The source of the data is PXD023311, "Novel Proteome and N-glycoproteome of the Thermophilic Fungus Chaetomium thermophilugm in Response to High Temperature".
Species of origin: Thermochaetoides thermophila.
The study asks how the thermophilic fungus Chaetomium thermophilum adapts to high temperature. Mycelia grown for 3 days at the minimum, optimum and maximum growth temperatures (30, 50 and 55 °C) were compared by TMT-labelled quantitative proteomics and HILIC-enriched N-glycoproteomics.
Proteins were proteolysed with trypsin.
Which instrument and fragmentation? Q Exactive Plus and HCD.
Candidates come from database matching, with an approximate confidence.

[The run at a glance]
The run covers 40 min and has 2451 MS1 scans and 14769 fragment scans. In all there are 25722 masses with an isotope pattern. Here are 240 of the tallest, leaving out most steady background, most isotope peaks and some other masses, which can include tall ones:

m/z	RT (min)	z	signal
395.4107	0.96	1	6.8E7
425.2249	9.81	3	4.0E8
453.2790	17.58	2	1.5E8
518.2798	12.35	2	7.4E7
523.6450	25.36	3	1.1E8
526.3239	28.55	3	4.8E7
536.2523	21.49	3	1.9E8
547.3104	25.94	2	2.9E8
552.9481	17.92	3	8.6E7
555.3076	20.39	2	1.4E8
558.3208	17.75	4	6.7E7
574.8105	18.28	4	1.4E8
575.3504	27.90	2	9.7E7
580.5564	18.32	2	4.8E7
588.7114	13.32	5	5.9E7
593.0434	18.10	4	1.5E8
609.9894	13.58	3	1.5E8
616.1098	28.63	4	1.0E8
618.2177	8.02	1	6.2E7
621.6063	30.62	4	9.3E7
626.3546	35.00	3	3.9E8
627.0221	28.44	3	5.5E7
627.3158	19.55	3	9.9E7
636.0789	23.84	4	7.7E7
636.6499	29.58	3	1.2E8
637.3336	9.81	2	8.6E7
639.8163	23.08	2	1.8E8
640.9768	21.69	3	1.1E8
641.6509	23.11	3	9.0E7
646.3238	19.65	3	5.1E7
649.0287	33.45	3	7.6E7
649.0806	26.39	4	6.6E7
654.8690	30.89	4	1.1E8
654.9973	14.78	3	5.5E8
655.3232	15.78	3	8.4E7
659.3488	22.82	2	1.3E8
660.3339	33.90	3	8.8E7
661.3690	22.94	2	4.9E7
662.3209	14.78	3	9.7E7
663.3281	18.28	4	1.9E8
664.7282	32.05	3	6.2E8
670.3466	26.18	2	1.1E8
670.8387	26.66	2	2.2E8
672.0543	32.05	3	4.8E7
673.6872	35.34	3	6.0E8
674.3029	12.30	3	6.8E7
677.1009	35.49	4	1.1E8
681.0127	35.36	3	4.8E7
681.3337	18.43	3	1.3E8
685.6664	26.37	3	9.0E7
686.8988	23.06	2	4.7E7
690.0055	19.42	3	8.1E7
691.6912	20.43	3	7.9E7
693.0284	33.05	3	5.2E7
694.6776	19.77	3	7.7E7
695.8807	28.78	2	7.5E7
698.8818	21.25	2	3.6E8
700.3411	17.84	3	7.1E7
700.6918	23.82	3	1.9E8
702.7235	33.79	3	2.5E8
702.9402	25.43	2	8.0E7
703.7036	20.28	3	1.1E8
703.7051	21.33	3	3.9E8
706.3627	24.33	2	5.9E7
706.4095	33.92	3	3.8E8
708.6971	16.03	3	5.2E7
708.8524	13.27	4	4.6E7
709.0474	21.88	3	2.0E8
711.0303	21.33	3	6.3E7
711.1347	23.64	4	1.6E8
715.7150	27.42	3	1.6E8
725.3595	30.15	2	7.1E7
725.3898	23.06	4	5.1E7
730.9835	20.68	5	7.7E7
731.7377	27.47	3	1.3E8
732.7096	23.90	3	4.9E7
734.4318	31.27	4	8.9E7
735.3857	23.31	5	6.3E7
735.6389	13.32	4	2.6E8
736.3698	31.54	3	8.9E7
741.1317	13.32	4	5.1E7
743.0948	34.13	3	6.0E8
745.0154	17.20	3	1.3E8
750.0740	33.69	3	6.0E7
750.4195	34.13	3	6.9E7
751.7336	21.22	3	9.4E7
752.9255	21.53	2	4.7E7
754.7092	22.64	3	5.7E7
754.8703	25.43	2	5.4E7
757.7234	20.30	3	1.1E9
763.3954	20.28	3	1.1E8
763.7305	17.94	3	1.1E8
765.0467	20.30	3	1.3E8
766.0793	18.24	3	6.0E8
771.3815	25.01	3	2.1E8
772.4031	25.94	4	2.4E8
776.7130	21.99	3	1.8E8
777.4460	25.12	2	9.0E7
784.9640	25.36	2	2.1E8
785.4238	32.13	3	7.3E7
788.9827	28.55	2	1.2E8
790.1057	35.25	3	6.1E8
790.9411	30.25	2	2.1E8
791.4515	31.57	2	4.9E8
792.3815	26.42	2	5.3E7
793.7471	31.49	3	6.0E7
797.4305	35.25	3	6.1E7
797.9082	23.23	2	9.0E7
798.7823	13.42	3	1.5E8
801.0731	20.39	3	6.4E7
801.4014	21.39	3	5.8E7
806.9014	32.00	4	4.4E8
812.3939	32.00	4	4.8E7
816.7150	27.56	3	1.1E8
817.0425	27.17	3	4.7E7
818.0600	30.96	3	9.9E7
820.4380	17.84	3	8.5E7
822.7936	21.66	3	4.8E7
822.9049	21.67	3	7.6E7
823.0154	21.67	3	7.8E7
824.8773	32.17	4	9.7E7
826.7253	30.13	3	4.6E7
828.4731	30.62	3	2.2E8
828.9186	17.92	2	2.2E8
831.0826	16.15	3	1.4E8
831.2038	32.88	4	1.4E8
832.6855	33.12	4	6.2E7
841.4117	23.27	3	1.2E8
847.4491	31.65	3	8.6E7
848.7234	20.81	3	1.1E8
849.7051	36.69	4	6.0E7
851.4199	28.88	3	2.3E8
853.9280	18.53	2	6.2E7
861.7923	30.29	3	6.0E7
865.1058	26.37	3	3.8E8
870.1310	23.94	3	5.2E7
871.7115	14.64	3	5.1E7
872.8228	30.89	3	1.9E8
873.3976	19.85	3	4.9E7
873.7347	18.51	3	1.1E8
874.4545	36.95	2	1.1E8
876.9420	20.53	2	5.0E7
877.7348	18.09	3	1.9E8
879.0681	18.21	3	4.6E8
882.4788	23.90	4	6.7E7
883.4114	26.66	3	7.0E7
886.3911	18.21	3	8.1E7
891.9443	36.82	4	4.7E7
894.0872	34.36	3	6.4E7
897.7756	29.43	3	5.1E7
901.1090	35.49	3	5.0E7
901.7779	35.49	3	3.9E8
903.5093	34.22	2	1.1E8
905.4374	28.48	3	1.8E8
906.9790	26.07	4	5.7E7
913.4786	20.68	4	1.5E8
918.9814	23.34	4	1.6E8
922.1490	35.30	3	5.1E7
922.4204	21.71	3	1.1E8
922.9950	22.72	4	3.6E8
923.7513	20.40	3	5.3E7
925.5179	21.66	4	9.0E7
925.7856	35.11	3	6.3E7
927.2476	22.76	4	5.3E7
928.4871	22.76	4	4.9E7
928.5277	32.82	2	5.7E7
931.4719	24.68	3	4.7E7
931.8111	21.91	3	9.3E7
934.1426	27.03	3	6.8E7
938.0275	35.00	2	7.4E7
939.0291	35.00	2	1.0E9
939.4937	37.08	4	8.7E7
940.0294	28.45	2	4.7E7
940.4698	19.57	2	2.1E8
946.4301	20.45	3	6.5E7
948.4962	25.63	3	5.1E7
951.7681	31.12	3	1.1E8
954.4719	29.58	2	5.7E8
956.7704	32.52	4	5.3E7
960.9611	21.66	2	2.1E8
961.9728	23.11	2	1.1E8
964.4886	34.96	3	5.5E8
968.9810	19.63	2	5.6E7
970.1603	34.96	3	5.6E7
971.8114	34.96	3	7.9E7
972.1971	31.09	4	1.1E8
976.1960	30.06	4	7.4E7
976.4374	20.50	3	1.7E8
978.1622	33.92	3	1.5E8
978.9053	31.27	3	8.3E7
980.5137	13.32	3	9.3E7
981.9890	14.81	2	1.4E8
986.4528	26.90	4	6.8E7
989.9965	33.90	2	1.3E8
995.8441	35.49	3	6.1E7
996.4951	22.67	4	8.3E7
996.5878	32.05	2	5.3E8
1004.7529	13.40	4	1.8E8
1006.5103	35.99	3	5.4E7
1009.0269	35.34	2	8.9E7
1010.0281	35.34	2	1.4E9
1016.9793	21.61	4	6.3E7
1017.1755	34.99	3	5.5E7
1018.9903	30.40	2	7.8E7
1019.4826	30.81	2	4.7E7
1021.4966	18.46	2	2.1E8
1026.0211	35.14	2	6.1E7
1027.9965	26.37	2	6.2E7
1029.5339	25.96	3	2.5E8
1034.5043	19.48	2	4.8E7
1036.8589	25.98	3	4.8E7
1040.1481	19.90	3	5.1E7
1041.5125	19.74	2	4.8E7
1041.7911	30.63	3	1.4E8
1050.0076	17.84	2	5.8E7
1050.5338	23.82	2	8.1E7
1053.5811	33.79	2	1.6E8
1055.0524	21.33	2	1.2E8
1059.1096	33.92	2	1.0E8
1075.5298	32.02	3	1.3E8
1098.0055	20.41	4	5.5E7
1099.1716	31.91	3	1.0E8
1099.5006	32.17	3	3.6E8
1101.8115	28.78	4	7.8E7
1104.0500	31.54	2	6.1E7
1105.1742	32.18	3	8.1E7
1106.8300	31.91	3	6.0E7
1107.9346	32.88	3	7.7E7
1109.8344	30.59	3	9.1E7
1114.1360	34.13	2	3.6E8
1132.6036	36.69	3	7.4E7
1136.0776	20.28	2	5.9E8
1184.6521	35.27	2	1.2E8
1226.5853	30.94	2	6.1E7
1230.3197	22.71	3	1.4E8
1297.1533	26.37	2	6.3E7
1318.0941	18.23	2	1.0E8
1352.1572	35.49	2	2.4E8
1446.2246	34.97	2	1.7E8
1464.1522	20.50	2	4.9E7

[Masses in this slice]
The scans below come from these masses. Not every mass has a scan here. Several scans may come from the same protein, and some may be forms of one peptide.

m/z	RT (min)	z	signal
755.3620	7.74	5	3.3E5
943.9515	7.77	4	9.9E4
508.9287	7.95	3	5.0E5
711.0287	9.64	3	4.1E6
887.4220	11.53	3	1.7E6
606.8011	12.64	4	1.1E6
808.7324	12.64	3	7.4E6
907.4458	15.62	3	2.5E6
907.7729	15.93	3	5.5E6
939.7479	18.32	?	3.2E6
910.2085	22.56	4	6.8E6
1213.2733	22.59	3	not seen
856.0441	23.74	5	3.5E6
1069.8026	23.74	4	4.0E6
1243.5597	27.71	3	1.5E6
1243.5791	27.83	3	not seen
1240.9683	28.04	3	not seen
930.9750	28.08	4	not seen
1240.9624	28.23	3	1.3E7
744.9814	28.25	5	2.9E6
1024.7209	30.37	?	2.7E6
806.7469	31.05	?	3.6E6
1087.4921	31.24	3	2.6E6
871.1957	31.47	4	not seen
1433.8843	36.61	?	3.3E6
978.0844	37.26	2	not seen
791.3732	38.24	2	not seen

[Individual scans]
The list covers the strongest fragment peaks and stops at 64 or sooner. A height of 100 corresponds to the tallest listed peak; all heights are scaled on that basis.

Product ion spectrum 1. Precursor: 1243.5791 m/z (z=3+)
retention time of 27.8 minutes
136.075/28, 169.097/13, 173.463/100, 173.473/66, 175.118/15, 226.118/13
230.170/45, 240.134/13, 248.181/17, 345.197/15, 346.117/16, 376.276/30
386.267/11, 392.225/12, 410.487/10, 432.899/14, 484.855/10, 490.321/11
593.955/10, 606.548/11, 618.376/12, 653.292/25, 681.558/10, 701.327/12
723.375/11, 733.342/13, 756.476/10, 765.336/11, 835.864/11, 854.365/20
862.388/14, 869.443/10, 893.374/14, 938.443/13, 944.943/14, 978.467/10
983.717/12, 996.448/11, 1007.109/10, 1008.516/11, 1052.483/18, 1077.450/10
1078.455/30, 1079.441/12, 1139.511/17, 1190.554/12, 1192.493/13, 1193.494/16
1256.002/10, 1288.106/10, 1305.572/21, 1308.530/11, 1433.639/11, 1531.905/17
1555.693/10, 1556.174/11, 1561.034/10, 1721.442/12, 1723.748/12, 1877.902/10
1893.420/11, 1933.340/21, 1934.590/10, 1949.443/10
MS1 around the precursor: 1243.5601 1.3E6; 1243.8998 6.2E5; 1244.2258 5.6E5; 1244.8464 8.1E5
Peak labels:
mz,ion
376.276,y1 +K(tmt)
490.321,y2 +N
618.376,y4 +GA
938.443,y6 +C(cam)C(cam)
1052.483,y8 +GG
1139.511,y9 +S
1555.693,y13
1723.748,y15 +PA
862.388,y15(2+)
345.197,b1 +(tmt)-N(deam)
733.342,b4 +DLC(cam)
893.374,b5 +C(cam)
1078.455,b7 +GQ
1192.493,b8 +N
1305.572,b9 +L
1433.639,b10 +Q
240.134,internal PAA
346.117,internal C(cam)GQ
230.170,cleaved tag
1193.494,b8+i
ID: (tmt)-N(deam)DLC(cam)C(cam)GQNLQNC(cam)ALIPAASEESGGC(cam)C(cam)GANK(tmt) selected as M+1 [0.90]
Protein: Arsenite methyltransferase (CTHT_0041800, G0SAC6, Chaetomium thermophilum)

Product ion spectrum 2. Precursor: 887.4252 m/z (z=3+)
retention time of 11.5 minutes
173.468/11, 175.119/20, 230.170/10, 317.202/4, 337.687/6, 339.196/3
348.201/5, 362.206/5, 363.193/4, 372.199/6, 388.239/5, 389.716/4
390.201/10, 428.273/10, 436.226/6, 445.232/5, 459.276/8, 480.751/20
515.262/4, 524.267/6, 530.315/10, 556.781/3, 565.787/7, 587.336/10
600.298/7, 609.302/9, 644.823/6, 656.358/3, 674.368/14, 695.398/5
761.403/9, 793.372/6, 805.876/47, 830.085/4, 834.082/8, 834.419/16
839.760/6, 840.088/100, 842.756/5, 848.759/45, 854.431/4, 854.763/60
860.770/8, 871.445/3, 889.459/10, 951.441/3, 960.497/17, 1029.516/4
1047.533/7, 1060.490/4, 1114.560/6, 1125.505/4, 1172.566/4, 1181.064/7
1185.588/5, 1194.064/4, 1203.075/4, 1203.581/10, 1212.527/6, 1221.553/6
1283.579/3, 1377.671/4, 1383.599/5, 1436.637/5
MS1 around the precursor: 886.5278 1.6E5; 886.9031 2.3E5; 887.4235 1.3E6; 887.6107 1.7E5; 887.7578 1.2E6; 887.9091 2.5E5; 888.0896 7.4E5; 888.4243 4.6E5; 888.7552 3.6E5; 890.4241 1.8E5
Peak labels:
mz,ion
175.119,y1 +R
428.273,y3 +PR
793.372,y6 +PTS(ph)
951.441,y8 +SA
1125.505,y10 +SS
1212.527,y11 +S
1283.579,y12 +A
317.202,b1 +(tmt)-S
388.239,b2 +A
459.276,b3 +A
530.315,b4 +A
587.336,b5 +G
674.368,b6 +S
761.403,b7 +S
889.459,b8 +Q
960.497,b9 +A
1047.533,b10 +S
1377.671,b14
695.398,y6-H3PO4
348.201,y6-H3PO4(2+)
1114.560,y11-H3PO4
1185.588,y12-H3PO4
656.358,b6-H2O
871.445,b8-H2O
1029.516,b10-H2O
854.763,precursor-H3PO4(3+)
230.170,cleaved tag
ID: (tmt)-SAAAGSSQASTSAAASSSSAPTS(ph)PRR [0.90]; (tmt)-SAAAGSSQASTSAAASSSSAPT(ph)SPRR [0.10]
Protein: Putative 1,3-beta-glucan protein (CTHT_0061940, G0SE02, Chaetomium thermophilum)

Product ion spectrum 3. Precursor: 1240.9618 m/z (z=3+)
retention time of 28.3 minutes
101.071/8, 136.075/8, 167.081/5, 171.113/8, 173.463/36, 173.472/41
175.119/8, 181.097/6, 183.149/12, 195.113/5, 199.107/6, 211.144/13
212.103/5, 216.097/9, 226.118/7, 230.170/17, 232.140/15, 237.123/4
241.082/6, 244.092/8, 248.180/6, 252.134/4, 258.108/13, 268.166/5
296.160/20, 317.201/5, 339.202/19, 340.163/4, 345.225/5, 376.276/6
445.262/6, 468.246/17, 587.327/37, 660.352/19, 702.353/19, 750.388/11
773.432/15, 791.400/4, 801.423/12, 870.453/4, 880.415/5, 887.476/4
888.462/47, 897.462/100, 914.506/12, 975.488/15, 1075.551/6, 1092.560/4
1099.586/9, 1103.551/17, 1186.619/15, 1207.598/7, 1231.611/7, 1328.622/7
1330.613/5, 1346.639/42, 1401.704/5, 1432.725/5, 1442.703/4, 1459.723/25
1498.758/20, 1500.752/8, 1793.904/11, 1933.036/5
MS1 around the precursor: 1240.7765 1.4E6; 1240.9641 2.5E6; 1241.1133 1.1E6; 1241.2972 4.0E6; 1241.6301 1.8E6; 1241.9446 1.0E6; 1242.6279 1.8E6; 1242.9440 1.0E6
Peak labels:
mz,ion
175.119,y1 +R
232.140,y2 +G
345.225,y3 +I
587.327,y5 +QN
702.353,y6 +D
801.423,y7 +V
914.506,y8 +L
1099.586,y10 +GQ
1186.619,y11 +S
1401.704,y13 +SQ
1498.758,y14 +P
1793.904,y17 +PPT
897.462,y17(2+)
317.201,b1 +(tmt)-S
445.262,b2 +Q
660.352,b4 +SQ
773.432,b5 +L
888.462,b6 +D
975.488,b7 +S
1103.551,b8 +Q
1231.611,b9 +Q
1346.639,b10 +D
1459.723,b11 +L
791.400,y15-H2O(2+)
870.453,b6-H2O
1328.622,b10-H2O
1442.703,b11-NH3
171.113,internal IG
181.097,internal PT-H2O
183.149,internal LP-CO
195.113,internal PP
199.107,internal PT
211.144,internal LP
216.097,internal QS
244.092,internal QD
258.108,internal QE
296.160,internal PPT
339.202,internal PIQ
468.246,internal PIQE
101.071,Q immonium
230.170,cleaved tag
ID: (tmt)-SQSQLDSQQDLPIQEPPTPSQSGQLVDQNIGR selected as M+1 [0.95]
Protein: non-specific serine/threonine protein kinase (CTHT_0073340, G0SHT9, Chaetomium thermophilum)

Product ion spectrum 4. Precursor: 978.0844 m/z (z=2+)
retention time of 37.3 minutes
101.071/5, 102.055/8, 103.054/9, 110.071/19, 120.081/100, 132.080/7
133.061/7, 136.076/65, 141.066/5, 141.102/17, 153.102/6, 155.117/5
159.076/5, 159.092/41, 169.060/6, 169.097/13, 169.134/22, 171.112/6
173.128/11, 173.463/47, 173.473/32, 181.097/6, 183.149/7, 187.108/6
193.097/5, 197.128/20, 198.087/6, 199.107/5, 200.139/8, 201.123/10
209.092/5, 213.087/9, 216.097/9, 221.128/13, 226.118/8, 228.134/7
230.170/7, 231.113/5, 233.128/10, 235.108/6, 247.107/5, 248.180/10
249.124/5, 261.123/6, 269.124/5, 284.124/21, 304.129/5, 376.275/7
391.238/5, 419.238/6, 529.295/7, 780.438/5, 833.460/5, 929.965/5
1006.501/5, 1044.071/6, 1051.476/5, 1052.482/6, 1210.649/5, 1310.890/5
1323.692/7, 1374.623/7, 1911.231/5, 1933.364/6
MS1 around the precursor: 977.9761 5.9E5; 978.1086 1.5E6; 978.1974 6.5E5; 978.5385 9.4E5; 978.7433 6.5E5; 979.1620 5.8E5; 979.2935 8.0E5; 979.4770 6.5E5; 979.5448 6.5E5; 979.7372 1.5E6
Peak labels: none
ID: none found

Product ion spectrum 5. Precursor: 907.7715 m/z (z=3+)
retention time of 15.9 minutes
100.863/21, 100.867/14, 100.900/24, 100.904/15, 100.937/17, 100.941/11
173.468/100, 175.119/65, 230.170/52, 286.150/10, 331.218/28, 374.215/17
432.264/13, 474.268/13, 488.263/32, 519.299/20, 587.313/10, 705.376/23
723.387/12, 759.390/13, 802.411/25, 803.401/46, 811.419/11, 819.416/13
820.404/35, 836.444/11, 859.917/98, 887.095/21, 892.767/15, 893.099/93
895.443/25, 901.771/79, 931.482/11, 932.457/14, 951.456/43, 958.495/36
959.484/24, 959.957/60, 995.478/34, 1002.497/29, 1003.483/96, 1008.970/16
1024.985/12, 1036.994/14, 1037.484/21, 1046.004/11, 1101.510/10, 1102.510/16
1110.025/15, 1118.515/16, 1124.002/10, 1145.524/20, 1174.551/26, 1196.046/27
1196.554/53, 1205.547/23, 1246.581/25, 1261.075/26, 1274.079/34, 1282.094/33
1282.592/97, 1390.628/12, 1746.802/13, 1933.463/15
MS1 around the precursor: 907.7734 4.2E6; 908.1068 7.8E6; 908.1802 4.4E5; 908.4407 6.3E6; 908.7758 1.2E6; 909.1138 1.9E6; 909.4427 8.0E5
Peak labels:
mz,ion
175.119,y1 +R
374.215,y3 +AQ
803.401,y7
932.457,y8 +E
1003.483,y9 +A
1118.515,y10 +D
1205.547,y11 +S
1390.628,y13 +GQ
1746.802,y17
1008.970,y19(2+) +NR
1145.524,y21(2+) +SW
1196.046,y22(2+) +T
331.218,b1 +(tmt)-T
432.264,b2 +T
519.299,b3 +S
705.376,b4 +W
819.416,b5 +N
488.263,b6(2+) +R
587.313,b8(2+) +PT
802.411,b13(2+)
859.917,b14(2+) +D
895.443,b15(2+) +A
959.957,b16(2+) +E
995.478,b17(2+) +A
1046.004,b18(2+) +T
1110.025,b19(2+) +Q
1174.551,b20(2+) +Q(deam)
286.150,y2-NH3
958.495,b6-NH3
951.456,b16-NH3(2+)
1036.994,b18-H2O(2+)
1037.484,b18-NH3(2+)
1101.510,b19-NH3(2+)
901.771,precursor-H2O(3+)
230.170,cleaved tag
1196.554,y22(2+)+i
ID: (tmt)-TTSWNRPTGTGQSDAEATQQ(deam)AQR [0.85]; (tmt)-TTSWNRPTGTGQSDAEATQ(deam)QAQR [0.10]
Protein: E3 ubiquitin-protein ligase RSP5 (RSP5, G0S9J5, Chaetomium thermophilum)

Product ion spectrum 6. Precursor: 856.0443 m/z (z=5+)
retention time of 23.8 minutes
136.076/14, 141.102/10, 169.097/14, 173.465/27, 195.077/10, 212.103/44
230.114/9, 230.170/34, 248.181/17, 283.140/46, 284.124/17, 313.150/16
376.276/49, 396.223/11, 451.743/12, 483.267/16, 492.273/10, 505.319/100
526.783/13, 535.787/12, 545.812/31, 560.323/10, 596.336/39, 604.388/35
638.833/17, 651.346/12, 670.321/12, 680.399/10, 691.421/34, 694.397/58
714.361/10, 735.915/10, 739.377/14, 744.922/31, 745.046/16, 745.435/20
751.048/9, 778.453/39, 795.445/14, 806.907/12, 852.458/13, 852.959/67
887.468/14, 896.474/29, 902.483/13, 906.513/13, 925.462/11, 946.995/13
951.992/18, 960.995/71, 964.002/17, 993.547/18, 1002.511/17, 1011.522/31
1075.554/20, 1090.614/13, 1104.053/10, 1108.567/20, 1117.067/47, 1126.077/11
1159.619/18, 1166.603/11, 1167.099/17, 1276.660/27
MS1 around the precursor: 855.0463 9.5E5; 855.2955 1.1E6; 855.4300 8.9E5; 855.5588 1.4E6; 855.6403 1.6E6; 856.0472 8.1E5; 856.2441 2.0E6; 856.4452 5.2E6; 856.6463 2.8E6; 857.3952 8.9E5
Peak labels:
mz,ion
376.276,y1 +K(tmt)
505.319,y2 +E
604.388,y3 +V
691.421,y4 +S
778.453,y5 +S
906.513,y7 +GA
993.547,y8 +S
1108.567,y9 +D
1276.660,y11 +PA
638.833,y11(2+)
964.002,y18(2+)
1090.614,b6
545.812,b6(2+)
596.336,b7(2+) +T
694.397,b9(2+) +PV
744.922,b10(2+) +T
795.445,b11(2+) +T
852.959,b12(2+) +D
896.474,b13(2+) +S
960.995,b14(2+) +E
1011.522,b15(2+) +T
1075.554,b16(2+) +Q
1126.077,b17(2+) +T
735.915,b10-H2O(2+)
887.468,b13-H2O(2+)
951.992,b14-H2O(2+)
1002.511,b15-H2O(2+)
1117.067,b17-H2O(2+)
1166.603,b18-H2O(2+)
1167.099,b18-NH3(2+)
141.102,internal PA-CO
169.097,internal PA
212.103,internal PN
230.114,internal TQ
283.140,internal PNA
284.124,internal PAD
396.223,internal PNAL
230.170,cleaved tag
ID: (tmt)-GTTEK(tmt)DTPVTTDSETQTVPNALGPTPADSGASSVEK(tmt) [0.99]
Protein: Major facilitator superfamily (MFS) profile domain-containing protein (CTHT_0040870, G0SA36, Chaetomium thermophilum)

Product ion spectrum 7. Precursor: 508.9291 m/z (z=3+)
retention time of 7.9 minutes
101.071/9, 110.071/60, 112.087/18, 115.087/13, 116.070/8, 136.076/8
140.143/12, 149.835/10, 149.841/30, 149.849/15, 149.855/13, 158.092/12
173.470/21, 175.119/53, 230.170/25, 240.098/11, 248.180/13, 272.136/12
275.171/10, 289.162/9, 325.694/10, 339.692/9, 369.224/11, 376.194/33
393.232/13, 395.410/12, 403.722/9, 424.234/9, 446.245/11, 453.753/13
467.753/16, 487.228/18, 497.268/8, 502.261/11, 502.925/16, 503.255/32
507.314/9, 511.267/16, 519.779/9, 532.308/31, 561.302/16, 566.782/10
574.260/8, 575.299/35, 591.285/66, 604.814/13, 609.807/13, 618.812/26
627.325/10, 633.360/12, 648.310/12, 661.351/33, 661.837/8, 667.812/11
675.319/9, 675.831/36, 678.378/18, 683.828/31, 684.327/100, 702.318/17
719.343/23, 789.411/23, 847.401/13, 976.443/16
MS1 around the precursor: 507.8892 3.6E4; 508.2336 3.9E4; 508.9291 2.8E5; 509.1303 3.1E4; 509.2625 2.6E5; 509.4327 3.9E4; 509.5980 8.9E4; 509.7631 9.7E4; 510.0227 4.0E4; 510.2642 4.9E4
Peak labels:
mz,ion
175.119,y1 +R
289.162,y2 +N
376.194,y3 +S
591.285,y5 +SQ
719.343,y6 +Q
847.401,y7 +Q
976.443,y8 +E
566.782,y9(2+) +R
393.232,b1 +(tmt)-Y
275.171,b2(2+) +R
678.378,b3 +E
339.692,b3(2+)
403.722,b4(2+) +Q
467.753,b5(2+) +Q
511.267,b6(2+) +S
575.299,b7(2+) +Q
618.812,b8(2+) +S
675.831,b9(2+) +N
158.092,y1-NH3
272.136,y2-NH3
487.228,y4-NH3
574.260,y5-NH3
702.318,y6-NH3
532.308,b2-NH3
661.351,b3-NH3
789.411,b4-NH3
502.261,b6-H2O(2+)
609.807,b8-H2O(2+)
502.925,precursor-H2O(3+)
503.255,precursor-NH3(3+)
101.071,Q immonium
112.087,R-NH3 immonium
136.076,Y immonium
230.170,cleaved tag
ID: (tmt)-YREQQSQSNR [0.99]
Protein: Putative transcriptional activator hap3 protein (CTHT_0053940, G0SBK8, Chaetomium thermophilum)

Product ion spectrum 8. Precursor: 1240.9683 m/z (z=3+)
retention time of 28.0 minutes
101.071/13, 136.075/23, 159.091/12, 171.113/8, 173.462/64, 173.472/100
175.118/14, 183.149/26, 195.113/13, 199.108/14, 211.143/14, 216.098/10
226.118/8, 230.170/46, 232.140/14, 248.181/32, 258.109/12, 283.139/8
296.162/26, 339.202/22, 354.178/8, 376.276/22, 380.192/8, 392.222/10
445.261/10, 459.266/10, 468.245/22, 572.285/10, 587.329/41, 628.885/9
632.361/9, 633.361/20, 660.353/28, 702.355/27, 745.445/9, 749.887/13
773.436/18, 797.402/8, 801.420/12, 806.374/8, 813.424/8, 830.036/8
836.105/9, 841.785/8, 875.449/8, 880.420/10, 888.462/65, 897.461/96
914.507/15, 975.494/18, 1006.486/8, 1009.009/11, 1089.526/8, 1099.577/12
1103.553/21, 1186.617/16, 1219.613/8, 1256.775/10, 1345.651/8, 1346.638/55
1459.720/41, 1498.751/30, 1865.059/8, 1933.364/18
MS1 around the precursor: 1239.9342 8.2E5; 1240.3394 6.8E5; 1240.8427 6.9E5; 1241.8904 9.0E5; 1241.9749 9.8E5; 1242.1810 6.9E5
Peak labels:
mz,ion
175.118,y1 +R
232.140,y2 +G
459.266,y4 +NI
587.329,y5 +Q
702.355,y6 +D
801.420,y7 +V
914.507,y8 +L
1099.577,y10 +GQ
1186.617,y11 +S
1498.751,y14 +PSQ
749.887,y14(2+)
897.461,y17(2+) +PPT
445.261,b2 +(tmt)-SQ
660.353,b4 +SQ
773.436,b5 +L
888.462,b6 +D
975.494,b7 +S
1103.553,b8 +Q
1346.638,b10 +QD
1459.720,b11 +L
632.361,a4
745.445,a5
171.113,internal IG
183.149,internal LP-CO
195.113,internal PP
199.108,internal PT
211.143,internal LP
216.098,internal QS
258.109,internal QE
296.162,internal PPT
339.202,internal PIQ
468.245,internal PIQE
101.071,Q immonium
230.170,cleaved tag
633.361,a4+i
ID: (tmt)-SQSQLDSQQDLPIQEPPTPSQSGQLVDQNIGR selected as M+1 [0.95]
Protein: non-specific serine/threonine protein kinase (CTHT_0073340, G0SHT9, Chaetomium thermophilum)

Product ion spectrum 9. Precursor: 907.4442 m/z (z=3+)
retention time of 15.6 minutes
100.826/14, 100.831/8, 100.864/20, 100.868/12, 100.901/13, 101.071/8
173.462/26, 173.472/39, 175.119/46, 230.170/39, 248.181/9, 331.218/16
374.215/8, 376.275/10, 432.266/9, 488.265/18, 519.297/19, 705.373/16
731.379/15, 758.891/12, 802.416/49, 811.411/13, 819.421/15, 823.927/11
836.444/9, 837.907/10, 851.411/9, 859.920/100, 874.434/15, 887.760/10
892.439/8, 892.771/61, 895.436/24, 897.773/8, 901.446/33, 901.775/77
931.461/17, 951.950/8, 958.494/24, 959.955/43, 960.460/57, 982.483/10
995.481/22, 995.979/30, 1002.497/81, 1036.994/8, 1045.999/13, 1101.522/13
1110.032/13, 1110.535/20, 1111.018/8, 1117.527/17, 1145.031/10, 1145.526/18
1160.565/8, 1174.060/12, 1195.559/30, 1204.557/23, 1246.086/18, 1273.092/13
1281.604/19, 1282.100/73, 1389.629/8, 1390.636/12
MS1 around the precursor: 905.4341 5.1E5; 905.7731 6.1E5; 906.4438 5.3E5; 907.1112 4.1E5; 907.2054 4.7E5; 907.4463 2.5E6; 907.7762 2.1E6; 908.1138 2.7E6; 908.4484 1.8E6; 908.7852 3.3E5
Compared with scan 5, the neutral mass is about 0.98 Da lighter. Recurring here: scan 5's b14(2+), b15(2+), b16(2+), b17(2+), b18(2+), b19(2+), y1 and y3. Shifted by that mass, divided by the ion's charge: that scan's b20(2+) to 1174.060, y7 to 802.416, y8 to 931.461, y9 to 1002.497, y10 to 1117.527.
Peak labels:
mz,ion
175.119,y1 +R
374.215,y3 +AQ
731.379,y6 +TQQ
802.416,y7 +A
931.461,y8 +E
1002.497,y9 +A
1117.527,y10 +D
1204.557,y11 +S
1389.629,y13 +GQ
1101.522,y20(2+)
1145.031,y21(2+) +S
1195.559,y22(2+) +T
331.218,b1 +(tmt)-T
432.266,b2 +T
519.297,b3 +S
705.373,b4 +W
819.421,b5 +N
488.265,b6(2+) +R
758.891,b12(2+)
859.920,b14(2+) +SD
895.436,b15(2+) +A
959.955,b16(2+) +E
995.481,b17(2+) +A
1045.999,b18(2+) +T
1110.032,b19(2+) +Q
1174.060,b20(2+) +Q
958.494,b6-NH3
851.411,b14-NH3(2+)
1036.994,b18-H2O(2+)
901.446,precursor-H2O(3+)
901.775,precursor-NH3(3+)
101.071,Q immonium
230.170,cleaved tag
960.460,b16(2+)+i
995.979,b17(2+)+i
1110.535,b19(2+)+i
1145.526,y21(2+)+i
1390.636,y13+i
ID: (tmt)-TTSWNRPTGTGQSDAEATQQAQR [0.99]
Protein: E3 ubiquitin-protein ligase RSP5 (RSP5, G0S9J5, Chaetomium thermophilum)

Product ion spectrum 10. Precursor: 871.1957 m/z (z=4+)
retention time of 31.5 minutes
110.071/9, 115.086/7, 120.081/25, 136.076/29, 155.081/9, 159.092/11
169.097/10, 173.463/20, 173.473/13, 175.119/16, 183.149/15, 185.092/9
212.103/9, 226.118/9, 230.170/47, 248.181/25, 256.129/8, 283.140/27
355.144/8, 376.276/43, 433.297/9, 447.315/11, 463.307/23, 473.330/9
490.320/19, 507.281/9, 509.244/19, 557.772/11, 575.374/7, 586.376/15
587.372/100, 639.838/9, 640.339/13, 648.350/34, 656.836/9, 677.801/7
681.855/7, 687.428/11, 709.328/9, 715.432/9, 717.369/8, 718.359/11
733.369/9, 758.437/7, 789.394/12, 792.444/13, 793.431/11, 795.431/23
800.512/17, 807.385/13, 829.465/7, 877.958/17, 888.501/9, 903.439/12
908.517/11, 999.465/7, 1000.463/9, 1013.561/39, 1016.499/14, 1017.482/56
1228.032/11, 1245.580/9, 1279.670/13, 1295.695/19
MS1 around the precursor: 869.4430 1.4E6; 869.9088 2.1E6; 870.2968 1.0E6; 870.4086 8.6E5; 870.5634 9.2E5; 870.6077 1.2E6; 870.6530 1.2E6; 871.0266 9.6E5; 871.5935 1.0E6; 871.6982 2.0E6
Peak labels:
mz,ion
376.276,y1 +K(tmt)
433.297,y2 +G
490.320,y3 +G
587.372,y4 +P
715.432,y5 +Q
1013.561,y8 +PSN
507.281,y8(2+)
1295.695,y11 +PGQ
648.350,y11(2+)
718.359,b5
789.394,b6 +A
903.439,b7 +N
1017.482,b8 +N
1245.580,b10 +PM
639.838,y11-NH3(2+)
999.465,b8-H2O
1000.463,b8-NH3
155.081,internal PG
185.092,internal PS
212.103,internal NP
226.118,internal QP
283.140,internal PGQ
120.081,F immonium
230.170,cleaved tag
640.339,y11-NH3(2+)+i
ID: (tmt)-ASNTN(deam)ANNPMGSLGAAAGFPIPGQPSNQPGGK(tmt) [0.45]; (tmt)-ASN(deam)TNANNPMGSLGAAAGFPIPGQPSNQPGGK(tmt) [0.40]
Protein: Transcription initiation factor TFIID subunit 10 (CTHT_0007610, G0RYR4, Chaetomium thermophilum)

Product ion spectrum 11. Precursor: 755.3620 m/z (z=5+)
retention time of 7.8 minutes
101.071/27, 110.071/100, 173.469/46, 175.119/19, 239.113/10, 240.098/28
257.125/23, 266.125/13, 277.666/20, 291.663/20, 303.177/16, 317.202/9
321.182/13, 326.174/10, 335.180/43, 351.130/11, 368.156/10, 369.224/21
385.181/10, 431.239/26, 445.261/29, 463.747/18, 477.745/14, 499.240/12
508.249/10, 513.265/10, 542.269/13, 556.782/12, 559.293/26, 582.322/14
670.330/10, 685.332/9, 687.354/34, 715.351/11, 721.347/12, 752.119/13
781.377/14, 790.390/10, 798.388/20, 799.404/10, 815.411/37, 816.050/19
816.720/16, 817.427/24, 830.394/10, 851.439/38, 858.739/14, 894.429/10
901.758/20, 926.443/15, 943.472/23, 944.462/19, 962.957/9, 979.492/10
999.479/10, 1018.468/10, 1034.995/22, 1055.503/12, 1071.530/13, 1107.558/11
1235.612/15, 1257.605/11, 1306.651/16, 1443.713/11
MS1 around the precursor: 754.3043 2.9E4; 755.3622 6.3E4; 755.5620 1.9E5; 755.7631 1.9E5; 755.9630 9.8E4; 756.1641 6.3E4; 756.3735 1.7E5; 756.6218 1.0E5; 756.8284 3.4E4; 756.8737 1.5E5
Peak labels:
mz,ion
175.119,y1 +R
303.177,y2 +Q
431.239,y3 +Q
559.293,y4 +Q
687.354,y5 +Q
815.411,y6 +Q
943.472,y7 +Q
1071.530,y8 +Q
317.202,b1 +(tmt)-S
445.261,b2 +Q
582.322,b3 +H
291.663,b3(2+)
335.180,b4(2+) +S
508.249,b7(2+) +MSQ
1257.605,b9 +LE
830.394,b12(2+) +HQH
894.429,b13(2+) +Q
962.957,b14(2+) +H
816.050,b18(3+)
858.739,b19(3+) +Q
542.269,y4-NH3
670.330,y5-NH3
798.388,y6-NH3
926.443,y7-NH3
326.174,b4-H2O(2+)
499.240,b7-H2O(2+)
1018.468,b15-NH3(2+)
257.125,internal QQ
266.125,internal QH
385.181,internal QQQ
101.071,Q immonium
110.071,H immonium
ID: (tmt)-SQHSMSQLEHQHQHQHQQQQQQQQQQQR [0.99]
Protein: Cutinase transcription factor 1 alpha-like protein (CTHT_0034060, G0S638, Chaetomium thermophilum)

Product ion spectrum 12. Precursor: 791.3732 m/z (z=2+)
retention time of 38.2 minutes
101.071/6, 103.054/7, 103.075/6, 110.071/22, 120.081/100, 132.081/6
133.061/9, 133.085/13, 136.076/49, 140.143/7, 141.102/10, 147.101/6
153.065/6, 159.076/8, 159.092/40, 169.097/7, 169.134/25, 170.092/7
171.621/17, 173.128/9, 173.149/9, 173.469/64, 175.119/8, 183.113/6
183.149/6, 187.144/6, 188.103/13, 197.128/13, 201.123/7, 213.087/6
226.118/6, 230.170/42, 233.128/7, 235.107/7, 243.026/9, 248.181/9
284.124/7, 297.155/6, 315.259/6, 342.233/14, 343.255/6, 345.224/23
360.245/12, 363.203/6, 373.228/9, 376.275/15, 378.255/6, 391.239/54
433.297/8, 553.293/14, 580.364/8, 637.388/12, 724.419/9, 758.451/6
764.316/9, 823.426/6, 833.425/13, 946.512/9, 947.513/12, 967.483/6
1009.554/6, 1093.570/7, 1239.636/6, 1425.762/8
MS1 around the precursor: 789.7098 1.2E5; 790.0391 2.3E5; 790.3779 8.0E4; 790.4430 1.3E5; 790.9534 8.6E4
Peak labels: none
ID: unidentified

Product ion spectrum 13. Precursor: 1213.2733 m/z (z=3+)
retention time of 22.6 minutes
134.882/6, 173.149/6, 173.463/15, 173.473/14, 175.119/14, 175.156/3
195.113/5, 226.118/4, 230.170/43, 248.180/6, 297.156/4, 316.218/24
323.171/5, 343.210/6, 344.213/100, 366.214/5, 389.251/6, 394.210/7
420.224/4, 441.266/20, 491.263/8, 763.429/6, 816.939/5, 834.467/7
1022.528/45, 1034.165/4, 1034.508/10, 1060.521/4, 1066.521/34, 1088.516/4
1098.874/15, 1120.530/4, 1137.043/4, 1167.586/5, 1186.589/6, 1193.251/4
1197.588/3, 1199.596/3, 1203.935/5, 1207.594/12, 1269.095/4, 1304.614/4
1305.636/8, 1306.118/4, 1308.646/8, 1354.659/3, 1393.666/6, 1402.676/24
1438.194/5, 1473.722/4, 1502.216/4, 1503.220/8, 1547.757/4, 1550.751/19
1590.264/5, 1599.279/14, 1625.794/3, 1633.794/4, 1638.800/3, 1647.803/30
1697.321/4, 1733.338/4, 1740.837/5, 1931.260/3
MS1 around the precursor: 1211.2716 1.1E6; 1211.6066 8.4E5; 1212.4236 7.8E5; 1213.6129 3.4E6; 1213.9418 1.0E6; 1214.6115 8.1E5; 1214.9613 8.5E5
Peak labels:
mz,ion
175.119,y1 +R
389.251,y3 +TI
1022.528,y9
1305.636,y12 +PAD
1633.794,y16
1269.095,y26(2+)
1304.614,y27(2+) +A
1402.676,y29(2+) +PV
1438.194,y30(2+) +A
1473.722,y31(2+) +A
1502.216,y32(2+) +G
1550.751,y33(2+) +P
1034.165,y33(3+)
1599.279,y34(2+) +P
1066.521,y34(3+)
1647.803,y35(2+) +P
1098.874,y35(3+)
344.213,b1 +(tmt)-N
441.266,b2 +P
763.429,b6
834.467,b7 +A
816.939,b16(2+)
1308.646,b27(2+)
1120.530,y10-NH3
1393.666,y29-H2O(2+)
1590.264,y34-H2O(2+)
1638.800,y35-H2O(2+)
316.218,a1
1207.594,precursor-NH3(3+)
195.113,internal PP
226.118,internal PGA
297.156,internal PGAA
323.171,internal PPGA
394.210,internal PPGAA
420.224,internal PPPGA
491.263,internal PPPGAA
230.170,cleaved tag
1034.508,y33(3+)+i
ID: (tmt)-NPPPGAAPVAGSSGSRPSTSSGPSPADAASFQETIR [0.90]
Protein: Uncharacterized protein (CTHT_0063150, G0SEB4, Chaetomium thermophilum)

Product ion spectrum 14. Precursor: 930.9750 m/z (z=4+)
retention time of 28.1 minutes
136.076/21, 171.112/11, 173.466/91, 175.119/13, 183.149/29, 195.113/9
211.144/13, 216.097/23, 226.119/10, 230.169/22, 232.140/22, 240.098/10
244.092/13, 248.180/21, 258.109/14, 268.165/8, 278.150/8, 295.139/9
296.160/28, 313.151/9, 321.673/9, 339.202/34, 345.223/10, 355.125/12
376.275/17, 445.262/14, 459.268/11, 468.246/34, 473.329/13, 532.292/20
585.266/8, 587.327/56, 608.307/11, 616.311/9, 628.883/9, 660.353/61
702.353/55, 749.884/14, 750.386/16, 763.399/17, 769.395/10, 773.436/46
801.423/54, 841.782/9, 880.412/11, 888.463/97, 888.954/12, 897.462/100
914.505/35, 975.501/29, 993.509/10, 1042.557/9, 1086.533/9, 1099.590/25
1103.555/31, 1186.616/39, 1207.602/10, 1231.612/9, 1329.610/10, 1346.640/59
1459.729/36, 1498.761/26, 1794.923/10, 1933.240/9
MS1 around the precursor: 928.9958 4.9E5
Peak labels:
mz,ion
175.119,y1 +R
232.140,y2 +G
345.223,y3 +I
459.268,y4 +N
587.327,y5 +Q
702.353,y6 +D
801.423,y7 +V
914.505,y8 +L
1042.557,y9 +Q
1099.590,y10 +G
1186.616,y11 +S
1498.761,y14 +PSQ
749.884,y14(2+)
897.462,y17(2+) +PPT
445.262,b2 +(tmt)-SQ
532.292,b3 +S
660.353,b4 +Q
773.436,b5 +L
888.463,b6 +D
975.501,b7 +S
1103.555,b8 +Q
1231.612,b9 +Q
1346.640,b10 +D
1459.729,b11 +L
888.954,y17-NH3(2+)
1086.533,b8-NH3
1329.610,b10-NH3
171.112,internal IG
183.149,internal LP-CO
195.113,internal PP
211.144,internal LP
216.097,internal QS
240.098,internal QE-H2O
244.092,internal QD
258.109,internal QE
278.150,internal PPT-H2O
295.139,internal PSQ-H2O
296.160,internal PPT
313.151,internal PSQ
339.202,internal PIQ
468.246,internal PIQE
585.266,internal PSQSGQ
608.307,internal PPTPSQ
230.169,cleaved tag
750.386,y14(2+)+i
ID: (tmt)-SQSQLDSQQDLPIQEPPTPSQSGQLVDQNIGR selected as M+1 [0.98]
Protein: non-specific serine/threonine protein kinase (CTHT_0073340, G0SHT9, Chaetomium thermophilum)

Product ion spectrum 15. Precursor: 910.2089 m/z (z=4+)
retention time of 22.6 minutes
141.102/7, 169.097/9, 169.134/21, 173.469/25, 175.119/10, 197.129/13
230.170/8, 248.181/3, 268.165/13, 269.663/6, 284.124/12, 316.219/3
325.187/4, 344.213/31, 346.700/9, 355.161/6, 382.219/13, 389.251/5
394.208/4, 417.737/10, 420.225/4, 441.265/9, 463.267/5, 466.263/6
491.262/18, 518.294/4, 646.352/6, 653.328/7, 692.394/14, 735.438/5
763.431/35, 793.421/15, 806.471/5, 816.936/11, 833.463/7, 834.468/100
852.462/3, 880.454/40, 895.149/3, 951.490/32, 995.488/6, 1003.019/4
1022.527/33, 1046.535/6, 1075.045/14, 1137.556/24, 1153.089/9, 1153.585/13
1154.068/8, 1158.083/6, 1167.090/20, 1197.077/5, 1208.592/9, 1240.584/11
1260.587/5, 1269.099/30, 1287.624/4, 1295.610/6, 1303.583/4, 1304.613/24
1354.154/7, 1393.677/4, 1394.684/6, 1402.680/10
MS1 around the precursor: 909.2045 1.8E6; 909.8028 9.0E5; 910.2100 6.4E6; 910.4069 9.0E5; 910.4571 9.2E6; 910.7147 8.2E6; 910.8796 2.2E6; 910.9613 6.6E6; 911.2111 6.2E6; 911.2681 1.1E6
The same neutral mass as scan 13, at another charge and at about the same time. The peaks in common include that scan's b7, b16(2+), y1, y3, y9, y26(2+), y27(2+) and y29(2+).
Peak labels:
mz,ion
175.119,y1 +R
389.251,y3 +TI
518.294,y4 +E
646.352,y5 +Q
793.421,y6 +F
880.454,y7 +S
951.490,y8 +A
1022.527,y9 +A
1137.556,y10 +D
1208.592,y11 +A
653.328,y12(2+) +P
1197.077,y24(2+)
1240.584,y25(2+) +S
1269.099,y26(2+) +G
1304.613,y27(2+) +A
1354.154,y28(2+) +V
1402.680,y29(2+) +P
344.213,b1 +(tmt)-N
441.265,b2 +P
692.394,b5 +PPG
763.431,b6 +A
834.468,b7 +A
816.936,b16(2+)
1003.019,b20(2+)
1046.535,b21(2+) +S
1075.045,b22(2+) +G
1167.090,b24(2+) +PS
1287.624,y12-H2O
1260.587,y26-NH3(2+)
1295.610,y27-H2O(2+)
1393.677,y29-H2O(2+)
1158.083,b24-H2O(2+)
316.219,a1
735.438,a6
806.471,a7
141.102,internal AP-CO
169.097,internal AP
169.134,internal PV-CO
197.129,internal PV
268.165,internal APV
284.124,internal PAD
325.187,internal PVAG
355.161,internal PADA
394.208,internal PPGAA
420.225,internal PPPGA
491.262,internal PPPGAA
230.170,cleaved tag
ID: (tmt)-NPPPGAAPVAGSSGSRPSTSSGPSPADAASFQETIR [0.99]
Protein: Uncharacterized protein (CTHT_0063150, G0SEB4, Chaetomium thermophilum)

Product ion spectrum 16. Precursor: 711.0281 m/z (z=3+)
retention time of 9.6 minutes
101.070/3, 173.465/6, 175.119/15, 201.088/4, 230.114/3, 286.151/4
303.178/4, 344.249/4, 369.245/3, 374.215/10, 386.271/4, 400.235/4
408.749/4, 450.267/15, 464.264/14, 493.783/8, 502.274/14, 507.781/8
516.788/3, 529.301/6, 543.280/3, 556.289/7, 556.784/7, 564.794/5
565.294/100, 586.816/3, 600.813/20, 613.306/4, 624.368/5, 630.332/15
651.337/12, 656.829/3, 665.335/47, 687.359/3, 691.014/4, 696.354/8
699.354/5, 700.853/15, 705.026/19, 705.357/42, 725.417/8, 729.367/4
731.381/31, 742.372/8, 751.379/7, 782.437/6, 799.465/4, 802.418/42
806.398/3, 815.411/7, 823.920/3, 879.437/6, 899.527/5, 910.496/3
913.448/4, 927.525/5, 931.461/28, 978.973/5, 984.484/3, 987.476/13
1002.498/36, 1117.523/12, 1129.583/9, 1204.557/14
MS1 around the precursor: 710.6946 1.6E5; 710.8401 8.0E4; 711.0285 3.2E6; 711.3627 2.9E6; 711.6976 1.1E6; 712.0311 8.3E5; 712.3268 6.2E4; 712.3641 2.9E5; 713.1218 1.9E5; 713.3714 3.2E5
Against scan 9, the neutral mass is about 589.25 Da lighter. The peaks in common include that scan's y1, y3, y6, y7, y8, y9, y10 and y11. Shifted by that mass, divided by the ion's charge: scan 9's b12(2+) to 464.264 (b7(2+) here), b14(2+) to 565.294 (b9(2+) here), b15(2+) to 600.813 (b10(2+) here), b16(2+) to 665.335 (b11(2+) here), b17(2+) to 700.853 (b12(2+) here).
Peak labels:
mz,ion
175.119,y1 +R
303.178,y2 +Q
374.215,y3 +A
502.274,y4 +Q
630.332,y5 +Q
731.381,y6 +T
802.418,y7 +A
931.461,y8 +E
1002.498,y9 +A
1117.523,y10 +D
1204.557,y11 +S
386.271,b1 +(tmt)-R
799.465,b6
400.235,b6(2+)
927.525,b7 +Q
464.264,b7(2+)
507.781,b8(2+) +S
1129.583,b9 +D
565.294,b9(2+)
600.813,b10(2+) +A
665.335,b11(2+) +E
700.853,b12(2+) +A
751.379,b13(2+) +T
815.411,b14(2+) +Q
879.437,b15(2+) +Q
286.151,y2-NH3
613.306,y5-NH3
913.448,y8-H2O
984.484,y9-H2O
624.368,b4-NH3
725.417,b5-NH3
782.437,b6-NH3
910.496,b7-NH3
556.289,b9-H2O(2+)
556.784,b9-NH3(2+)
742.372,b13-H2O(2+)
806.398,b14-H2O(2+)
899.527,a7
705.026,precursor-H2O(3+)
705.357,precursor-NH3(3+)
201.088,internal AE
230.114,internal TQ
101.070,Q immonium
ID: (tmt)-RPTGTGQSDAEATQQAQR [0.99]
Protein: E3 ubiquitin-protein ligase RSP5 (RSP5, G0S9J5, Chaetomium thermophilum)

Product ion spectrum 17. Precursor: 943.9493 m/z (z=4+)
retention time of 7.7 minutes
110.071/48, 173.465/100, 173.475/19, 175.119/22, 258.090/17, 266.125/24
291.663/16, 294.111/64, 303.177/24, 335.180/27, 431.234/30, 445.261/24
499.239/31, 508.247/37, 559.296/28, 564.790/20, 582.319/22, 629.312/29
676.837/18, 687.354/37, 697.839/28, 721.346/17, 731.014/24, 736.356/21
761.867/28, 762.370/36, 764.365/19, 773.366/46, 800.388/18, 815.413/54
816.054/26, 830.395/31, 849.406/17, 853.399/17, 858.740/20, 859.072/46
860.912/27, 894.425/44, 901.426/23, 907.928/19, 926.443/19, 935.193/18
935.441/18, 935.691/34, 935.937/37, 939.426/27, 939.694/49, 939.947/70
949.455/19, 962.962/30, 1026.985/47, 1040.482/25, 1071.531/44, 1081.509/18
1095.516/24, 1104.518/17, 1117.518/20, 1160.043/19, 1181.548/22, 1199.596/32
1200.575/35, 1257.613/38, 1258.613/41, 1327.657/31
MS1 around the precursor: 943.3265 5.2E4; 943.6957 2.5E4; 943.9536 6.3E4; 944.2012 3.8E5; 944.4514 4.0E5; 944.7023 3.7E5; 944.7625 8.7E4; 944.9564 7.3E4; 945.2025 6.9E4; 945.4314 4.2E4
The same neutral mass as scan 11, in a different charge state and at about the same time. Recurring here: scan 11's b19(3+), y1, y2, y3, y4, y5, y6 and y8.
Peak labels:
mz,ion
175.119,y1 +R
303.177,y2 +Q
431.234,y3 +Q
559.296,y4 +Q
687.354,y5 +Q
815.413,y6 +Q
1071.531,y8 +QQ
1199.596,y9 +Q
1327.657,y10 +Q
860.912,y13(2+) +HQQ
445.261,b2 +(tmt)-SQ
582.319,b3 +H
291.663,b3(2+)
335.180,b4(2+) +S
800.388,b5 +M
508.247,b7(2+) +SQ
564.790,b8(2+) +L
1257.613,b9 +E
629.312,b9(2+)
697.839,b10(2+) +H
761.867,b11(2+) +Q
830.395,b12(2+) +H
894.425,b13(2+) +Q
962.962,b14(2+) +H
1026.985,b15(2+) +Q
1095.516,b16(2+) +H
773.366,b17(3+) +Q
816.054,b18(3+) +Q
858.740,b19(3+) +Q
901.426,b20(3+) +Q
926.443,y7-NH3
1117.518,y17-NH3(2+)
1181.548,y18-NH3(2+)
499.239,b7-H2O(2+)
939.694,precursor-NH3(4+)
266.125,internal QH
110.071,H immonium
762.370,b11(2+)+i
859.072,b19(3+)+i
939.947,precursor-NH3(4+)+i
1258.613,b9+i
ID: (tmt)-SQHSMSQLEHQHQHQHQQQQQQQQQQQR [0.99]
Protein: Cutinase transcription factor 1 alpha-like protein (CTHT_0034060, G0S638, Chaetomium thermophilum)

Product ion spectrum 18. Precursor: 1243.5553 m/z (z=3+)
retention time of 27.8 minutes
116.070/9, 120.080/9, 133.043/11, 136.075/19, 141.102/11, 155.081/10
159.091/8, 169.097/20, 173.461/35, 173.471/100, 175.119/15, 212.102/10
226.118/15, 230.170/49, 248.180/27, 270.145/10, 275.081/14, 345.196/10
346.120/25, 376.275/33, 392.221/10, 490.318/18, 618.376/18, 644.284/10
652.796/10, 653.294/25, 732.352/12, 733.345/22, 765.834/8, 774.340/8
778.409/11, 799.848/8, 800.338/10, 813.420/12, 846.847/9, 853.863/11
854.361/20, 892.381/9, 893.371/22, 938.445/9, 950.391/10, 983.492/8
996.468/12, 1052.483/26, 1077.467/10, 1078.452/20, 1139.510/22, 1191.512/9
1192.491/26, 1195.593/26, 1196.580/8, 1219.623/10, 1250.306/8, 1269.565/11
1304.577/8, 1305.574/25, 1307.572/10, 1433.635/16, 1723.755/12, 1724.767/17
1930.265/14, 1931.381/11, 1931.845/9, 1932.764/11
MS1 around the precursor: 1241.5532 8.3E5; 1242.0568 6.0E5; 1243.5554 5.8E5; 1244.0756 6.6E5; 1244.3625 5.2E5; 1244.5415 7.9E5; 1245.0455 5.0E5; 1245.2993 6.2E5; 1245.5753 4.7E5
Peak labels:
mz,ion
376.275,y1 +K(tmt)
490.318,y2 +N
618.376,y4 +GA
778.409,y5 +C(cam)
938.445,y6 +C(cam)
1052.483,y8 +GG
1139.510,y9 +S
1723.755,y15
345.196,b1 +(tmt)-N(deam)
733.345,b4 +DLC(cam)
893.371,b5 +C(cam)
950.391,b6 +G
1078.452,b7 +Q
1192.491,b8 +N
1305.574,b9 +L
1433.635,b10 +Q
853.863,y15-NH3(2+)
275.081,internal GGC(cam)
346.120,internal C(cam)GQ
133.043,C(cam) immonium
230.170,cleaved tag
854.361,y15-NH3(2+)+i
1724.767,y15+i
ID: (tmt)-N(deam)DLC(cam)C(cam)GQNLQNC(cam)ALIPAASEESGGC(cam)C(cam)GANK(tmt) selected as M+1 [0.90]
Protein: Arsenite methyltransferase (CTHT_0041800, G0SAC6, Chaetomium thermophilum)

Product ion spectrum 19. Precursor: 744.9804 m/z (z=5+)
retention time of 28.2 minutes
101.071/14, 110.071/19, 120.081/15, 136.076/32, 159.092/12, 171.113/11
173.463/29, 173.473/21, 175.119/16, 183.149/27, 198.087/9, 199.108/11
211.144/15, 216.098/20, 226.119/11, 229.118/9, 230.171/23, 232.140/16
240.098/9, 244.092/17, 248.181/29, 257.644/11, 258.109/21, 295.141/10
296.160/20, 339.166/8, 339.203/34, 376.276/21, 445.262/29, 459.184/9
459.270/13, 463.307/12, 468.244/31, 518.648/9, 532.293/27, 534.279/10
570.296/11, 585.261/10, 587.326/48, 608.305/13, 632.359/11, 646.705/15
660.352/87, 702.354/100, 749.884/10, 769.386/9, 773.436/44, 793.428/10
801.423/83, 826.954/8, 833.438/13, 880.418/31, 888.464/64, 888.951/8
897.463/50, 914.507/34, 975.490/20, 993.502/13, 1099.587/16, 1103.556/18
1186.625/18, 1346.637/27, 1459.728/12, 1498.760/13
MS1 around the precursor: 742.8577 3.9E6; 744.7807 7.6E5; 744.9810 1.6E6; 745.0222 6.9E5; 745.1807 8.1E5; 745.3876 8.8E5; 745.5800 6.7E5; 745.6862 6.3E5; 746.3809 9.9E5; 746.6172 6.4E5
Peak labels:
mz,ion
175.119,y1 +R
232.140,y2 +G
459.270,y4 +NI
587.326,y5 +Q
702.354,y6 +D
801.423,y7 +V
914.507,y8 +L
1099.587,y10 +GQ
1186.625,y11 +S
1498.760,y14 +PSQ
749.884,y14(2+)
897.463,y17(2+) +PPT
445.262,b2 +(tmt)-SQ
532.293,b3 +S
660.352,b4 +Q
773.436,b5 +L
888.464,b6 +D
975.490,b7 +S
1103.556,b8 +Q
1346.637,b10 +QD
1459.728,b11 +L
570.296,y5-NH3
888.951,y17-NH3(2+)
632.359,a4
171.113,internal IG
183.149,internal LP-CO
198.087,internal QS-H2O
199.108,internal PT
211.144,internal LP
216.098,internal QS
229.118,internal LD
240.098,internal QE-H2O
244.092,internal QD
258.109,internal QE
296.160,internal PPT
339.203,internal PIQ
459.184,internal DSQQ
468.244,internal PIQE
585.261,internal PSQSGQ
608.305,internal PPTPSQ
101.071,Q immonium
230.171,cleaved tag
ID: (tmt)-SQSQLDSQQDLPIQEPPTPSQSGQLVDQNIGR selected as M+1 [0.95]
Protein: non-specific serine/threonine protein kinase (CTHT_0073340, G0SHT9, Chaetomium thermophilum)

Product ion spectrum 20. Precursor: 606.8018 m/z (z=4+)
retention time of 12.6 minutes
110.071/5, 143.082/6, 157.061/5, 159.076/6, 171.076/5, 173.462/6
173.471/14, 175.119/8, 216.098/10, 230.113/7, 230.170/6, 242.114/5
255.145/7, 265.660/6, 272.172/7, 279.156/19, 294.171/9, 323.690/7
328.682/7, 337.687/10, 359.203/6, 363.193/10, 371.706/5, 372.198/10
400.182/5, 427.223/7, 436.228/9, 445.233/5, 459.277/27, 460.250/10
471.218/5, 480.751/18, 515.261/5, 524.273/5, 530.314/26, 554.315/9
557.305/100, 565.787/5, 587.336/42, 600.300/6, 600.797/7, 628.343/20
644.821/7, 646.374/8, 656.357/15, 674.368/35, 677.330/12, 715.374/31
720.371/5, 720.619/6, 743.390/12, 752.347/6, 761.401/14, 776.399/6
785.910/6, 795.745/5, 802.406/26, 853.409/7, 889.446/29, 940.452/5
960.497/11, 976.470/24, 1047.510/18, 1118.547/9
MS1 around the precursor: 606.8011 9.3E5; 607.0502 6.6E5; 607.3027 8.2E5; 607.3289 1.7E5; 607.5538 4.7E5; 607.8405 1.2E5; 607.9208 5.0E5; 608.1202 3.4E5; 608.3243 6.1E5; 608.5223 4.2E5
Compared with scan 2, this peptide measures about 236.08 Da lighter. The peaks in common include scan 2's b3, b4, b5, b6, b7, b9 and y1. Moved by the same mass: scan 2's y6 to 557.305 (y5 here), y8 to 715.374 (y7 here), y11 to 976.470 (y10 here).
Peak labels:
mz,ion
175.119,y1 +R
272.172,y2 +P
359.203,y3 +S
460.250,y4 +T
557.305,y5 +P
279.156,y5(2+)
628.343,y6 +A
715.374,y7 +S
802.406,y8 +S
976.470,y10 +SS
1118.547,y12 +AA
459.277,b3 +(tmt)-SAA
530.314,b4 +A
587.336,b5 +G
674.368,b6 +S
761.401,b7 +S
960.497,b9 +QA
255.145,y2-NH3
656.357,b6-H2O
743.390,b7-H2O
646.374,a6
143.082,internal AA
159.076,internal AS
216.098,internal SQ
230.113,internal SAA
230.170,cleaved tag
ID: (tmt)-SAAAGSSQASTSAAASSSSAPTSPR [0.99]
Protein: Putative 1,3-beta-glucan protein (CTHT_0061940, G0SE02, Chaetomium thermophilum)

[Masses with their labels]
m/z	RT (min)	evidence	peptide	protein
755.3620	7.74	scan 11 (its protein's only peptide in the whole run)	(tmt)-SQHSMSQLEHQHQHQHQQQQQQQQQQQR	Cutinase transcription factor 1 alpha-like protein (G0S638) (rests on one peptide)
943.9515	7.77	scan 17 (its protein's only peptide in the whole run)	(tmt)-SQHSMSQLEHQHQHQHQQQQQQQQQQQR	Cutinase transcription factor 1 alpha-like protein (G0S638) (rests on one peptide)
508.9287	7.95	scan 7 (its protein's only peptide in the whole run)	(tmt)-YREQQSQSNR	Putative transcriptional activator hap3 protein (G0SBK8) (rests on one peptide)
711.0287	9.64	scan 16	(tmt)-RPTGTGQSDAEATQQAQR	RSP5
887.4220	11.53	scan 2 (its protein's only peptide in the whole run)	(tmt)-SAAAGSSQASTSAAASSSSAPTS(ph)PRR (site uncertain)	Putative 1,3-beta-glucan protein (G0SE02) (rests on one peptide)
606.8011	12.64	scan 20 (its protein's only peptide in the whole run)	(tmt)-SAAAGSSQASTSAAASSSSAPTSPR	Putative 1,3-beta-glucan protein (G0SE02) (rests on one peptide)
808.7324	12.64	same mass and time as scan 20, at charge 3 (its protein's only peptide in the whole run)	(tmt)-SAAAGSSQASTSAAASSSSAPTSPR	Putative 1,3-beta-glucan protein (G0SE02) (rests on one peptide)
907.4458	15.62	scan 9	(tmt)-TTSWNRPTGTGQSDAEATQQAQR	RSP5
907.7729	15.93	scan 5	(tmt)-TTSWNRPTGTGQSDAEATQQ(deam)AQR (site uncertain)	RSP5
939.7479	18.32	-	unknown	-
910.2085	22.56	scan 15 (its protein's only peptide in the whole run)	(tmt)-NPPPGAAPVAGSSGSRPSTSSGPSPADAASFQETIR	Uncharacterized protein (G0SEB4) (rests on one peptide)
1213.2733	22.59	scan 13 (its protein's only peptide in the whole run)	(tmt)-NPPPGAAPVAGSSGSRPSTSSGPSPADAASFQETIR	Uncharacterized protein (G0SEB4) (rests on one peptide)
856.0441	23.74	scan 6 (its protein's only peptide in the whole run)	(tmt)-GTTEK(tmt)DTPVTTDSETQTVPNALGPTPADSGASSVEK(tmt)	Major facilitator superfamily (MFS) profile domain-containing protein (G0SA36) (rests on one peptide)
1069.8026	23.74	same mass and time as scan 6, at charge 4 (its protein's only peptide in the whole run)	(tmt)-GTTEK(tmt)DTPVTTDSETQTVPNALGPTPADSGASSVEK(tmt)	Major facilitator superfamily (MFS) profile domain-containing protein (G0SA36) (rests on one peptide)
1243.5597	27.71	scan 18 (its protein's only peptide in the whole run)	(tmt)-N(deam)DLC(cam)C(cam)GQNLQNC(cam)ALIPAASEESGGC(cam)C(cam)GANK(tmt) selected as M+1	Arsenite methyltransferase (G0SAC6) (rests on one peptide)
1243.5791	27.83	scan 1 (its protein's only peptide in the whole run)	(tmt)-N(deam)DLC(cam)C(cam)GQNLQNC(cam)ALIPAASEESGGC(cam)C(cam)GANK(tmt) selected as M+1	Arsenite methyltransferase (G0SAC6) (rests on one peptide)
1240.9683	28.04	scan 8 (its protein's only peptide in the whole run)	(tmt)-SQSQLDSQQDLPIQEPPTPSQSGQLVDQNIGR selected as M+1	non-specific serine/threonine protein kinase (G0SHT9) (rests on one peptide)
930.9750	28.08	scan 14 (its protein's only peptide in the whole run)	(tmt)-SQSQLDSQQDLPIQEPPTPSQSGQLVDQNIGR selected as M+1	non-specific serine/threonine protein kinase (G0SHT9) (rests on one peptide)
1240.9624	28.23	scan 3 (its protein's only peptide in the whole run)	(tmt)-SQSQLDSQQDLPIQEPPTPSQSGQLVDQNIGR selected as M+1	non-specific serine/threonine protein kinase (G0SHT9) (rests on one peptide)
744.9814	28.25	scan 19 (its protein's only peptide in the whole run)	(tmt)-SQSQLDSQQDLPIQEPPTPSQSGQLVDQNIGR selected as M+1	non-specific serine/threonine protein kinase (G0SHT9) (rests on one peptide)
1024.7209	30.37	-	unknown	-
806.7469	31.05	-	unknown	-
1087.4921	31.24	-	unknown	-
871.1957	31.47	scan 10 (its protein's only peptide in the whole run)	(tmt)-ASNTN(deam)ANNPMGSLGAAAGFPIPGQPSNQPGGK(tmt) (site uncertain)	Transcription initiation factor TFIID subunit 10 (G0RYR4) (rests on one peptide)
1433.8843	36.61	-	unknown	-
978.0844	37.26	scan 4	unknown	-
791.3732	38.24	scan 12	unknown	-

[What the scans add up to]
- Scans 2 and 20: 2 peptides of Putative 1,3-beta-glucan protein (CTHT_0061940, G0SE02, Chaetomium thermophilum). These scans cover residues 228-253 of its 529 residues.
- Scans 5, 9 and 16: 2 peptides of E3 ubiquitin-protein ligase RSP5 (RSP5, G0S9J5, Chaetomium thermophilum). These scans cover residues 272-294 of its 820 residues.